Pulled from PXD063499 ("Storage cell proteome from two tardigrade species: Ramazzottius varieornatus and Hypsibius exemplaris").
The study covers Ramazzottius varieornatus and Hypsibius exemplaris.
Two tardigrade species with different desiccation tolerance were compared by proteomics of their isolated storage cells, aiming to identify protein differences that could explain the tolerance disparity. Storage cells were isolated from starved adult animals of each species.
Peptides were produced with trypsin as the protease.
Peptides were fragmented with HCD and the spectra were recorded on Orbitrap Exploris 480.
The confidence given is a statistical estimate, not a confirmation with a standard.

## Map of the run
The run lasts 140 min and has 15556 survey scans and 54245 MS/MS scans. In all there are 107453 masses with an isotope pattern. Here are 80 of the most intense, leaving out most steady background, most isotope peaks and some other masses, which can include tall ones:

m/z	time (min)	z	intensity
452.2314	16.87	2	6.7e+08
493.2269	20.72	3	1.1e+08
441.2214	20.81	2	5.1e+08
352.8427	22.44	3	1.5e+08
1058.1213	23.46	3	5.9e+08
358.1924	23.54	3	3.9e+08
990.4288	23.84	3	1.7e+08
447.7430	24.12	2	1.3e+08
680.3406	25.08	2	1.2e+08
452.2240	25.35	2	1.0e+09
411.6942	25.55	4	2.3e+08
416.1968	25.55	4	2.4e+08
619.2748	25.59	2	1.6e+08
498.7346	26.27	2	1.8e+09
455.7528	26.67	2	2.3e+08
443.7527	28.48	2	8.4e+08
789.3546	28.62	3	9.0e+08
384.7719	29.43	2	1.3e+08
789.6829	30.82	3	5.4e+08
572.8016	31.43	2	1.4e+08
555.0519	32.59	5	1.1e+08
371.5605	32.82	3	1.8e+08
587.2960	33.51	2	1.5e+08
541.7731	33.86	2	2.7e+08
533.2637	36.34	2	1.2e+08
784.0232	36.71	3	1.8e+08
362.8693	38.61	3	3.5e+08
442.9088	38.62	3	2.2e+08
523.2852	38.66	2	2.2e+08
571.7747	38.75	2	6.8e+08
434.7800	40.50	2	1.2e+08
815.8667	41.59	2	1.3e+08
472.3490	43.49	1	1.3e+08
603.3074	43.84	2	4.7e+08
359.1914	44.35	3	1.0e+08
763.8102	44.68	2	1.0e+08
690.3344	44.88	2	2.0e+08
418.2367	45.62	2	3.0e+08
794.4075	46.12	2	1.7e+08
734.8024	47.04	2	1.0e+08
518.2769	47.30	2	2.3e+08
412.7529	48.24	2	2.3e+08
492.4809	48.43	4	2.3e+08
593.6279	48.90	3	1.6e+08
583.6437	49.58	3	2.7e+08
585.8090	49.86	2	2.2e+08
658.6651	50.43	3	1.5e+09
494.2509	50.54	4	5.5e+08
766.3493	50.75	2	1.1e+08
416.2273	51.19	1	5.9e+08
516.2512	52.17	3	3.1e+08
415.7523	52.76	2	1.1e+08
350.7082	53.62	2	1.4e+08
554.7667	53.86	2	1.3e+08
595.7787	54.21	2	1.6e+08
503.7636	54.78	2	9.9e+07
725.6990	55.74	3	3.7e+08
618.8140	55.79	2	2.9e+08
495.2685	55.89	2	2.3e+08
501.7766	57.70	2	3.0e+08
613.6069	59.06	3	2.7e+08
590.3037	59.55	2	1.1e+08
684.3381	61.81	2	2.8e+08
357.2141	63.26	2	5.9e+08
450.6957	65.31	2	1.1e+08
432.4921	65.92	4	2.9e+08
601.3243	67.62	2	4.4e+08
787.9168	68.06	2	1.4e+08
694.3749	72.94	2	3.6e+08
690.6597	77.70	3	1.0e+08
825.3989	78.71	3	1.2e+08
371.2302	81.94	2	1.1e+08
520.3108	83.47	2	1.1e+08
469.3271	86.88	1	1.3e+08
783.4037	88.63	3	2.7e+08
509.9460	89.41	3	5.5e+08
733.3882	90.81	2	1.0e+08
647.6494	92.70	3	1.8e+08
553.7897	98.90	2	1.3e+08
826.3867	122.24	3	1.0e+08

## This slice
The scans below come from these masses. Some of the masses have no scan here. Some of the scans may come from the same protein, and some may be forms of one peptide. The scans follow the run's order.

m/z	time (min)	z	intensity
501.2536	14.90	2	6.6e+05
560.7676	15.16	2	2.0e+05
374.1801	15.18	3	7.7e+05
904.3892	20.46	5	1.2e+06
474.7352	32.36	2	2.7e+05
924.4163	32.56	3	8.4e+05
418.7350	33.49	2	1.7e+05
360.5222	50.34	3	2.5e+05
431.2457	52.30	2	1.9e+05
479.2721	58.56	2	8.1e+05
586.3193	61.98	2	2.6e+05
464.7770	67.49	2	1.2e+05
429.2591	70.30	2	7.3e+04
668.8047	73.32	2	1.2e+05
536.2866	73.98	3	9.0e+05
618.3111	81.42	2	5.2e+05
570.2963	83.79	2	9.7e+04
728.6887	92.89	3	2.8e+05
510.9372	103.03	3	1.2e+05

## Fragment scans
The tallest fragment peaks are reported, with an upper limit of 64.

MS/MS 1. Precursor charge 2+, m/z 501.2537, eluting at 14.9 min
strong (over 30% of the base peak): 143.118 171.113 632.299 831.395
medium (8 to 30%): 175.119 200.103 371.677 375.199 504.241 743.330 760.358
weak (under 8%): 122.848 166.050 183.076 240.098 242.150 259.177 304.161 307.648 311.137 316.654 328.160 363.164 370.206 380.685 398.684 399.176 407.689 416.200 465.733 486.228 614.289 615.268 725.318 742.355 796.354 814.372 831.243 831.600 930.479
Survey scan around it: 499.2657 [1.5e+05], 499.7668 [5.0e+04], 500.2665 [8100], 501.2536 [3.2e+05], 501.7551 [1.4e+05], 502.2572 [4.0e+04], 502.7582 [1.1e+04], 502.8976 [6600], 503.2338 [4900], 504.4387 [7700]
Top candidate: AVAQQEAER
Assignment confidence: secure
Source protein: Prohibitin (RvY_01159-1, A0A1D1UFB4)
Assignments:
ion	m/z
y7	831.40
a2	143.12
y5	632.30
b2	171.11
y6	760.36
internal AQ	200.10
y4	504.24
y6-NH3	743.33
y3	375.20
y1	175.12
y6-H2O^2	371.68
b3	242.15
y5-NH3	615.27
y5-H2O	614.29
y7-NH3	814.37
y7-NH3^2	407.69
y6^2	380.69
y2	304.16
y5^2	316.65
y7^2	416.20
internal AQQ	328.16
y5-H2O^2	307.65
y8^2	465.73
b4	370.21
y4-H2O	486.23

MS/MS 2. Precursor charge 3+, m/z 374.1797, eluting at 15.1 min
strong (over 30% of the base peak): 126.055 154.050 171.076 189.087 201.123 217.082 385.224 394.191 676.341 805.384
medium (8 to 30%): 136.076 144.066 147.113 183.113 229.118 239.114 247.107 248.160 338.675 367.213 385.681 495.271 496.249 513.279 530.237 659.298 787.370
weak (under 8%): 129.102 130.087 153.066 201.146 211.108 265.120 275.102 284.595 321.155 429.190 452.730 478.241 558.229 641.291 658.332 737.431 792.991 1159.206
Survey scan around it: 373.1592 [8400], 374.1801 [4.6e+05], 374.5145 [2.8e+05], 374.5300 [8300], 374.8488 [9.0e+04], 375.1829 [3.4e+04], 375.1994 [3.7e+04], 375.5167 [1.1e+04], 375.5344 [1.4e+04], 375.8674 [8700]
Top candidate: SEVEYQHTK
Assignment confidence: secure
Source protein: Peptidase S9 prolyl oligopeptidase catalytic domain-containing protein (RvY_16313-1, A0A1D1W5P4)
Assignments:
ion	m/z
a2	189.09
internal EV-CO	201.12
y5	676.34
b2	217.08
y6	805.38
y3	385.22
y6-H2O^2	394.19
Y immonium	136.08
internal EV	229.12
y2	248.16
internal HT	239.11
y6-H2O	787.37
y3-H2O	367.21
y4-NH3	496.25
y5^2	338.68
y1	147.11
y4	513.28
internal YQHT	530.24
y4-H2O	495.27
internal YQH	429.19
y5-H2O	658.33
y7^2	452.73
y1-H2O	129.10
internal EYQH	558.23
y1-NH3	130.09
internal EV-H2O	211.11

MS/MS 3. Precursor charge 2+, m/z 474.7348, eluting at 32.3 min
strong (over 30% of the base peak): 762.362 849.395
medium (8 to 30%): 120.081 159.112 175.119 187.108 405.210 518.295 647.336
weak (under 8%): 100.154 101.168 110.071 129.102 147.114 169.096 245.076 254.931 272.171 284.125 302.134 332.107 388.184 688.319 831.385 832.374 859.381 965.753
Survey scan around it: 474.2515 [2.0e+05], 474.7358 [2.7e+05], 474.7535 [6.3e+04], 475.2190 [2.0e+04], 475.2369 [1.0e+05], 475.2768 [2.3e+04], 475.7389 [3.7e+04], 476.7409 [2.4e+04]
Top candidate: VSDELTER
Assignment confidence: secure
Source protein: Prohibitin (RvY_01159-1, A0A1D1UFB4)
Assignments:
ion	m/z
y7	849.40
y6	762.36
a2	159.11
y5	647.34
y4	518.30
b2	187.11
y3	405.21
y1	175.12
y7-H2O	831.39
internal DE	245.08
b3-H2O	284.13
internal SDE	332.11
y7-NH3	832.37
y3-NH3	388.18
b3	302.13
b2-H2O	169.10

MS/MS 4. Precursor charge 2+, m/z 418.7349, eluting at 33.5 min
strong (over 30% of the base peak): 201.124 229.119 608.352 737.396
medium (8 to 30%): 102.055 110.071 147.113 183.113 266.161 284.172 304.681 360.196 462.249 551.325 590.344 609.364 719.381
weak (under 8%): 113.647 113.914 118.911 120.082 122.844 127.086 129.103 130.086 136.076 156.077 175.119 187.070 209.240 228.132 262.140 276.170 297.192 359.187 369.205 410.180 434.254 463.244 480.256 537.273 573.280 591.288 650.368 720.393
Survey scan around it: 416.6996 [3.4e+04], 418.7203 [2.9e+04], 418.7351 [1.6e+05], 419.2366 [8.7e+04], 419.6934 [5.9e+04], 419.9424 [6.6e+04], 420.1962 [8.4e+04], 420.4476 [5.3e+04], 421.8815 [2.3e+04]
Top candidate: unknown

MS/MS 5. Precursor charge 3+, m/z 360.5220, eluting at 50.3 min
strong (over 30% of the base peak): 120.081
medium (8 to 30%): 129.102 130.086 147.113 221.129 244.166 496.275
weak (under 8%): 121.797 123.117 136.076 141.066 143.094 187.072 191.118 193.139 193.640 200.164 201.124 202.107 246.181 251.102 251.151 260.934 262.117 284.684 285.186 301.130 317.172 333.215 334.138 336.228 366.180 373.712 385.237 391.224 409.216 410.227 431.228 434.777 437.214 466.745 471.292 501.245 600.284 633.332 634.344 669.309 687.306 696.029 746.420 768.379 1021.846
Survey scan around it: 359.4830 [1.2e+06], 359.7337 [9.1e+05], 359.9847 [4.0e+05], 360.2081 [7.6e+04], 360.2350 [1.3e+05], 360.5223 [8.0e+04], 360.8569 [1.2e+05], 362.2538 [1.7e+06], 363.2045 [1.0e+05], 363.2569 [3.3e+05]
Top candidate: FADLHYSVK
Assignment confidence: secure
Source protein: Peptidase S9 prolyl oligopeptidase catalytic domain-containing protein (RvY_16313-1, A0A1D1W5P4)
Assignments:
ion	m/z
F immonium	120.08
y1-NH3	130.09
y1-H2O	129.10
y1	147.11
y4	496.28
y5	633.33
y5^2	317.17
y6^2	373.71
y7^2	431.23
y8^2	466.75
Y immonium	136.08
a2	191.12
y3	333.22
internal LH	251.15
internal HY	301.13
internal ADLH	437.21
y6	746.42
internal AD	187.07
y2	246.18
internal YS	251.10
internal DLH	366.18
internal LHYS	501.25
b3	334.14

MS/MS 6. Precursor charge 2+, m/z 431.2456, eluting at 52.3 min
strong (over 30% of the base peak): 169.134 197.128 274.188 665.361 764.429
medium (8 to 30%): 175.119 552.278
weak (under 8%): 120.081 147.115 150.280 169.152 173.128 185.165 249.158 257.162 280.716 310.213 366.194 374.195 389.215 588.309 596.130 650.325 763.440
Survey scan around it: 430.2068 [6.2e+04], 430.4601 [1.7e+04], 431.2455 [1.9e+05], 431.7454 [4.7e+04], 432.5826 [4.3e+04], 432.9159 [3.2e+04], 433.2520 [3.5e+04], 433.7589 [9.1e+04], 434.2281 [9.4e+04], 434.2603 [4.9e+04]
Top candidate: PVIYDVR
Assignment confidence: secure
Source protein: Prohibitin (RvY_01159-1, A0A1D1UFB4)
Assignments:
ion	m/z
a2	169.13
y2	274.19
y5	665.36
y6	764.43
b2	197.13
y4	552.28
y1	175.12
b3	310.21
y2-NH3	257.16
y3	389.22
b5	588.31

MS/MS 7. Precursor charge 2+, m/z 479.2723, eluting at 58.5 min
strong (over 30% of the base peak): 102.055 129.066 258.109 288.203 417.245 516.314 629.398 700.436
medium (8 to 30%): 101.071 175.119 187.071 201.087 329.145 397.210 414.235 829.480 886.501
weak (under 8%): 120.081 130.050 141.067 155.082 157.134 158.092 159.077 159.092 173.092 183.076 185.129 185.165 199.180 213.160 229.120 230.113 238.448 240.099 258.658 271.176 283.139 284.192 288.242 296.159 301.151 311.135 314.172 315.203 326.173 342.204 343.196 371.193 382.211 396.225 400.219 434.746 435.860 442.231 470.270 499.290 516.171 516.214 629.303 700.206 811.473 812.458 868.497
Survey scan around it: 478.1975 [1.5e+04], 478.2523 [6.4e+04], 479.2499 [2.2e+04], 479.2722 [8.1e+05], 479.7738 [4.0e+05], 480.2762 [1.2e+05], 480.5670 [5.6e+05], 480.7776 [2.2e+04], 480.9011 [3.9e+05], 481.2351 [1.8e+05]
Top candidate: AGEALVELR
Assignment confidence: secure
Source protein: Prohibitin (RvY_01159-1, A0A1D1UFB4)
Assignments:
ion	m/z
y4	516.31
y6	700.44
y5	629.40
b3	258.11
b2	129.07
y3	417.25
E immonium	102.06
y2	288.20
internal GE	187.07
b4	329.15
y8	886.50
internal EA	201.09
y1	175.12
y7	829.48
a2	101.07
a5	414.24
a3	230.11
internal GE-CO	159.08
b5	442.23
internal AL	185.13
internal AL-CO	157.13
y2-NH3	271.18
internal EA-CO	173.09
a4	301.15
internal GEAL	371.19
b4-H2O	311.14
y7-H2O	811.47
y1-NH3	158.09
internal EA-H2O	183.08
internal LV-CO	185.17
precursor-H2O^2	470.27
y4-NH3	499.29
y3-NH3	400.22
y6-NH3^2	342.20
y7-NH3	812.46
y5^2	315.20
internal VE	229.12
internal EAL	314.17
y8-H2O	868.50
b3-H2O	240.10
y8-H2O^2	434.75
internal EAL-H2O	296.16
y4^2	258.66
internal LV	213.16

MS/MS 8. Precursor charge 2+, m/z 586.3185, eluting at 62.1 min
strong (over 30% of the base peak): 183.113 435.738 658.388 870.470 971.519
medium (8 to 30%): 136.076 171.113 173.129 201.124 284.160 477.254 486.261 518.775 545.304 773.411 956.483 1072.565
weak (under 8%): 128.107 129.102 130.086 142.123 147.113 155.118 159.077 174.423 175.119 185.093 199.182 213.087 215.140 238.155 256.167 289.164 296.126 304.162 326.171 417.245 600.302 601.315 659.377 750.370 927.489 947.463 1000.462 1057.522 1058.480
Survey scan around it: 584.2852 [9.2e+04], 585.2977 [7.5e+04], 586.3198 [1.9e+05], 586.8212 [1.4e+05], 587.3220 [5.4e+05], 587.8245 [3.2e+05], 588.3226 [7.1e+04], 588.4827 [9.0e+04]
Top candidate: VTTPDLQLER
Assignment confidence: secure
Source protein: Coatomer subunit epsilon (RvY_08186-1, A0A1D1VE59)
Assignments:
ion	m/z
y7	870.47
y7^2	435.74
y8	971.52
b2-H2O	183.11
y5	658.39
y6	773.41
b3-H2O	284.16
y8^2	486.26
y8-H2O^2	477.25
a2	173.13
y9	1072.57
y4	545.30
b2	201.12
internal PD-CO	185.09
y1	175.12
internal PD	213.09
y3	417.25
y2	304.16
internal PDL	326.17

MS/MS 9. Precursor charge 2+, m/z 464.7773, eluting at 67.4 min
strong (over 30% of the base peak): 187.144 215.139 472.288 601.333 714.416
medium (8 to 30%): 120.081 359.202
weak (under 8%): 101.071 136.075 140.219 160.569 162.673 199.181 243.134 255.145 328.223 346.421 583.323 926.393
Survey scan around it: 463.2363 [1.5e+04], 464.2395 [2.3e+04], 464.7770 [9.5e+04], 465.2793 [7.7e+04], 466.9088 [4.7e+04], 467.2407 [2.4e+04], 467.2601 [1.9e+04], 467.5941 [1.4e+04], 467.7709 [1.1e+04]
Top candidate: TLLELSPR
Assignment confidence: uncertain
Lower-ranked matches: TILEISPR (uncertain)
The sequence fits with Ile and with Leu.
Source protein: Ig-like domain-containing protein (RvY_06154, A0A1D1UY39)
Assignments under the best match:
ion	m/z
a2	187.14
y6	714.42
b2	215.14
y5	601.33
y4	472.29
y3	359.20
y2-NH3	255.15
internal LE	243.13
y5-H2O	583.32
b3	328.22

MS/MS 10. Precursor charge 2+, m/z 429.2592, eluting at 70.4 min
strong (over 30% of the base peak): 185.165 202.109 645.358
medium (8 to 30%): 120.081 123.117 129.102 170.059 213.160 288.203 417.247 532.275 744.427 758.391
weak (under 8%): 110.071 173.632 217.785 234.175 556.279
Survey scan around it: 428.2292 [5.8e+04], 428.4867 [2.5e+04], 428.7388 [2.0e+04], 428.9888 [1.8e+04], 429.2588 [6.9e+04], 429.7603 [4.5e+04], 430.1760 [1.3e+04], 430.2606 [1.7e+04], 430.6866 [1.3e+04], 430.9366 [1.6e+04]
Top candidate: LVLDELR
Assignment confidence: secure
Source protein: Coatomer subunit epsilon (RvY_08186-1, A0A1D1VE59)
Assignments:
ion	m/z
y5	645.36
a2	185.17
y3	417.25
b2	213.16
y4	532.28
y6	744.43
y2	288.20

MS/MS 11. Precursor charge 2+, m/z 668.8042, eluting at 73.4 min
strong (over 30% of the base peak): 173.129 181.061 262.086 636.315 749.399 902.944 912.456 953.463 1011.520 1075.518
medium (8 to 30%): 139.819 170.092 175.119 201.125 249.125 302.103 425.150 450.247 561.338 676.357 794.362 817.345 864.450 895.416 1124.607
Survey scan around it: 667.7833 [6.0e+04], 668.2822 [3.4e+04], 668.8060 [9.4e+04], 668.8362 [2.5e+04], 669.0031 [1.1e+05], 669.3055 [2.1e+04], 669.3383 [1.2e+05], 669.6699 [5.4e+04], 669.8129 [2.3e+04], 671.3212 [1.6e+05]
Top candidate: NM(+15.99)YYLGEFQR
Assignment confidence: secure
Source protein: Coatomer subunit epsilon (RvY_08186-1, A0A1D1VE59)
Assignments:
ion	m/z
y8	1075.52
y5	636.32
y7	912.46
y6	749.40
b2	262.09
y7-NH3	895.42
b3	425.15
y3	450.25
y1	175.12

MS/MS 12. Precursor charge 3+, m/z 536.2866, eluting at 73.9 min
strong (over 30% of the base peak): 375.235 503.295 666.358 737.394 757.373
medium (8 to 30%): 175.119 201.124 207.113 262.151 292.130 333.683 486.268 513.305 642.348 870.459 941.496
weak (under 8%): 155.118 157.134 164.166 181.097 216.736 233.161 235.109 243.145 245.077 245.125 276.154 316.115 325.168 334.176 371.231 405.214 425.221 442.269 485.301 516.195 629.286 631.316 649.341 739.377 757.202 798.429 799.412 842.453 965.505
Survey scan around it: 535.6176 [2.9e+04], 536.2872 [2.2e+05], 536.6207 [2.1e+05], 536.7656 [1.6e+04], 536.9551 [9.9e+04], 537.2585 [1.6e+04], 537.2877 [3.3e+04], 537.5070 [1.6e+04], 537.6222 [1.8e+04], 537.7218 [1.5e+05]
Top candidate: KIEAAEDIAYQLSR
Assignment confidence: uncertain
Lower-ranked matches: KLEAAEDIAYQLSR (uncertain)
The sequence fits with Ile and with Leu.
Source protein: Prohibitin (RvY_01159-1, A0A1D1UFB4)
Assignments under the best match:
ion	m/z
b7	757.37
y5	666.36
y6	737.39
y4	503.30
y3	375.24
b9	941.50
b8	870.46
y2	262.15
internal AY-CO	207.11
b6	642.35
b5	513.31
y1	175.12
y4-NH3	486.27
internal LS	201.12
y5^2	333.68
internal YQ	292.13
b3	371.23
b4	442.27
y2-NH3	245.13
internal AY	235.11
internal ED	245.08
y8	965.51
internal YQL	405.21
y4-H2O^2	243.15
internal AED	316.12
y5-NH3^2	325.17

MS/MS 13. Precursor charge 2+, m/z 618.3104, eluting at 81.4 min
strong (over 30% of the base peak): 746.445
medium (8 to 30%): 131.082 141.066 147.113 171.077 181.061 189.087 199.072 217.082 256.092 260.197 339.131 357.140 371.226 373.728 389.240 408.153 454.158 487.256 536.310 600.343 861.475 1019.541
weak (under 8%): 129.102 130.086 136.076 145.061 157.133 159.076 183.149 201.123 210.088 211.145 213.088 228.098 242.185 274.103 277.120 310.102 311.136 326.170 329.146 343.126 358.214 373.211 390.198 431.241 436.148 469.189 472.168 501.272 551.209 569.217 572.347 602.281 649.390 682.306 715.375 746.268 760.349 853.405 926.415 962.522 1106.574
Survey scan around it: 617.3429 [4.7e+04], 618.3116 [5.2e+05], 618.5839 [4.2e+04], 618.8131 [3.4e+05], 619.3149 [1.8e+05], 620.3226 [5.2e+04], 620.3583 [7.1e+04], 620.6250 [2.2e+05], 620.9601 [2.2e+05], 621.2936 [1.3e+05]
Top candidate: ESGTDPLFEIK
Assignment confidence: secure
Source protein: Coatomer subunit epsilon (RvY_08186-1, A0A1D1VE59)
Assignments:
ion	m/z
y6	746.45
y7	861.48
y4	536.31
y9	1019.54
internal PLFE	487.26
y1	147.11
b2-H2O	199.07
y2	260.20
a2	189.09
internal GT-CO	131.08
b3-H2O	256.09
b2	217.08
b4-H2O	357.14
y6^2	373.73
internal PLFEI	600.34
y3	389.24
y3-H2O	371.23
internal GT-H2O	141.07
y5	649.39
internal PL-CO	183.15
b5-H2O	472.17
y1-NH3	130.09
y10	1106.57
y8	962.52
internal FE	277.12
y1-H2O	129.10
b3	274.10
y9-H2O^2	501.27
b7-H2O	682.31
internal GT	159.08
internal PL	211.15
y7^2	431.24
internal DPL	326.17
b6-H2O	569.22
internal SG	145.06
internal PLF	358.21
internal DP	213.09
y2-H2O	242.19

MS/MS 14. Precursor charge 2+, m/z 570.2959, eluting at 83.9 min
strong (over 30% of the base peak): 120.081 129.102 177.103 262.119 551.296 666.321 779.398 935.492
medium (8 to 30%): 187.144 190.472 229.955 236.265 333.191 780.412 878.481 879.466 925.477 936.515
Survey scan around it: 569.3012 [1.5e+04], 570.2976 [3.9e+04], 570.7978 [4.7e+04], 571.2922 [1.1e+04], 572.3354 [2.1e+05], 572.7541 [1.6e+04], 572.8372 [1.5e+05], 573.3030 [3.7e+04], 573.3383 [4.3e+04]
Top candidate: GFGVLDVNYR
Assignment confidence: secure
Source protein: Peptidase S9 prolyl oligopeptidase catalytic domain-containing protein (RvY_16313-1, A0A1D1W5P4)
Assignments:
ion	m/z
y6	779.40
a2	177.10
y5	666.32
y8	935.49
F immonium	120.08
y4	551.30
b3	262.12
y7	878.48

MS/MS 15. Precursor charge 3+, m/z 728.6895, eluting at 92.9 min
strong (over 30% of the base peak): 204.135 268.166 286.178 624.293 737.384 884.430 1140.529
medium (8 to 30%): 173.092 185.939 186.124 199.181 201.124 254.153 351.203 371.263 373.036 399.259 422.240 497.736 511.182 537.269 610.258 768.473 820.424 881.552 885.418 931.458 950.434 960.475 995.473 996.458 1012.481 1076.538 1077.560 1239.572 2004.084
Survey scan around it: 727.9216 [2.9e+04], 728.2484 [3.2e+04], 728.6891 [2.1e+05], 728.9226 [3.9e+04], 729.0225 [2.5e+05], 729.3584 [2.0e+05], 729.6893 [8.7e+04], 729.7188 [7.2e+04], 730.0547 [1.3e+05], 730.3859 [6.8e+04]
Top candidate: ATIISAEGDSVGAQM(+15.99)LSDAFGK
Assignment confidence: secure
Source protein: Prohibitin (RvY_01159-1, A0A1D1UFB4)
Assignments:
ion	m/z
b3-H2O	268.17
y11	1140.53
y6	624.29
y2	204.14
y8	884.43
y7	737.38
b3	286.18
y11-CH4SO	1076.54
y3	351.20
y4	422.24
y9	1012.48
y9-H2O^2	497.74
y5	537.27
b4	399.26
b2	173.09
y8-CH4SO	820.42
a4	371.26
y2-H2O	186.12
internal IS	201.12

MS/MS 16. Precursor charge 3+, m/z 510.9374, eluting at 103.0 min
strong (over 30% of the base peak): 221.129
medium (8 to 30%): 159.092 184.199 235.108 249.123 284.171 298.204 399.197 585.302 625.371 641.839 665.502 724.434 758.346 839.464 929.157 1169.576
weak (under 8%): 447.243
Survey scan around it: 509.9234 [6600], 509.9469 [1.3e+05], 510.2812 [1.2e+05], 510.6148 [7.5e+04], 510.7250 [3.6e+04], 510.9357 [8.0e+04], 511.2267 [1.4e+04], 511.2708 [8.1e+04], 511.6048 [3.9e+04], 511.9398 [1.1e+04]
Top candidate: TFIGSWDVLLDHK
Assignment confidence: secure
Source protein: Intradiol ring-cleavage dioxygenases domain-containing protein (RvY_18454-1, A0A1D1W5T4)
Assignments:
ion	m/z
a2	221.13
W immonium	159.09
y7	839.46
b2	249.12
y2	284.17
y10^2	585.30
y10	1169.58
y5	625.37
y6	724.43
y3	399.20
y11^2	641.84

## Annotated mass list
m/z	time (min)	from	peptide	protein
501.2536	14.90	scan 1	AVAQQEAER	Prohibitin (A0A1D1UFB4)
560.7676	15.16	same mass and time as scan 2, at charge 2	SEVEYQHTK	Peptidase S9 prolyl oligopeptidase catalytic domain-containing protein (A0A1D1W5P4)
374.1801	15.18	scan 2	SEVEYQHTK	Peptidase S9 prolyl oligopeptidase catalytic domain-containing protein (A0A1D1W5P4)
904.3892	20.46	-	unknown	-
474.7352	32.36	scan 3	VSDELTER	Prohibitin (A0A1D1UFB4)
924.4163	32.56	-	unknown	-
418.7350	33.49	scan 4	unknown	-
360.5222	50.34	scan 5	FADLHYSVK	Peptidase S9 prolyl oligopeptidase catalytic domain-containing protein (A0A1D1W5P4)
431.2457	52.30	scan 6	PVIYDVR	Prohibitin (A0A1D1UFB4)
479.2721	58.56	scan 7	AGEALVELR	Prohibitin (A0A1D1UFB4)
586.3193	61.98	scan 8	VTTPDLQLER	Coatomer subunit epsilon (A0A1D1VE59)
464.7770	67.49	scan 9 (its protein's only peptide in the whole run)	TLLELSPR (I or L uncertain)	Ig-like domain-containing protein (A0A1D1UY39) (rests on one peptide)
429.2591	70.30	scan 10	LVLDELR	Coatomer subunit epsilon (A0A1D1VE59)
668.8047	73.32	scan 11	NM(+15.99)YYLGEFQR	Coatomer subunit epsilon (A0A1D1VE59)
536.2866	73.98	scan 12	KIEAAEDIAYQLSR (I or L uncertain)	Prohibitin (A0A1D1UFB4)
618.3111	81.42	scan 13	ESGTDPLFEIK	Coatomer subunit epsilon (A0A1D1VE59)
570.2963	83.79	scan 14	GFGVLDVNYR	Peptidase S9 prolyl oligopeptidase catalytic domain-containing protein (A0A1D1W5P4)
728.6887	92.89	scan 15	ATIISAEGDSVGAQM(+15.99)LSDAFGK	Prohibitin (A0A1D1UFB4)
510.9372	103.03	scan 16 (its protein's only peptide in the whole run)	TFIGSWDVLLDHK	Intradiol ring-cleavage dioxygenases domain-containing protein (A0A1D1W5T4) (rests on one peptide)

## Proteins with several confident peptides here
- Scans 1, 3, 6, 7, 12 and 15: 6 peptides of Prohibitin (RvY_01159-1, A0A1D1UFB4). These scans cover residues 67-73, 153-160, 190-198 and 212-256 of its 275 residues.
- Scans 2, 5 and 14: 3 peptides of Peptidase S9 prolyl oligopeptidase catalytic domain-containing protein (RvY_16313-1, A0A1D1W5P4). These scans cover residues 199-207, 228-236 and 542-551 of its 752 residues.
- Scans 8, 10, 11 and 13: 4 peptides of Coatomer subunit epsilon (RvY_08186-1, A0A1D1VE59). These scans cover residues 5-25, 35-44 and 60-66 of its 310 residues.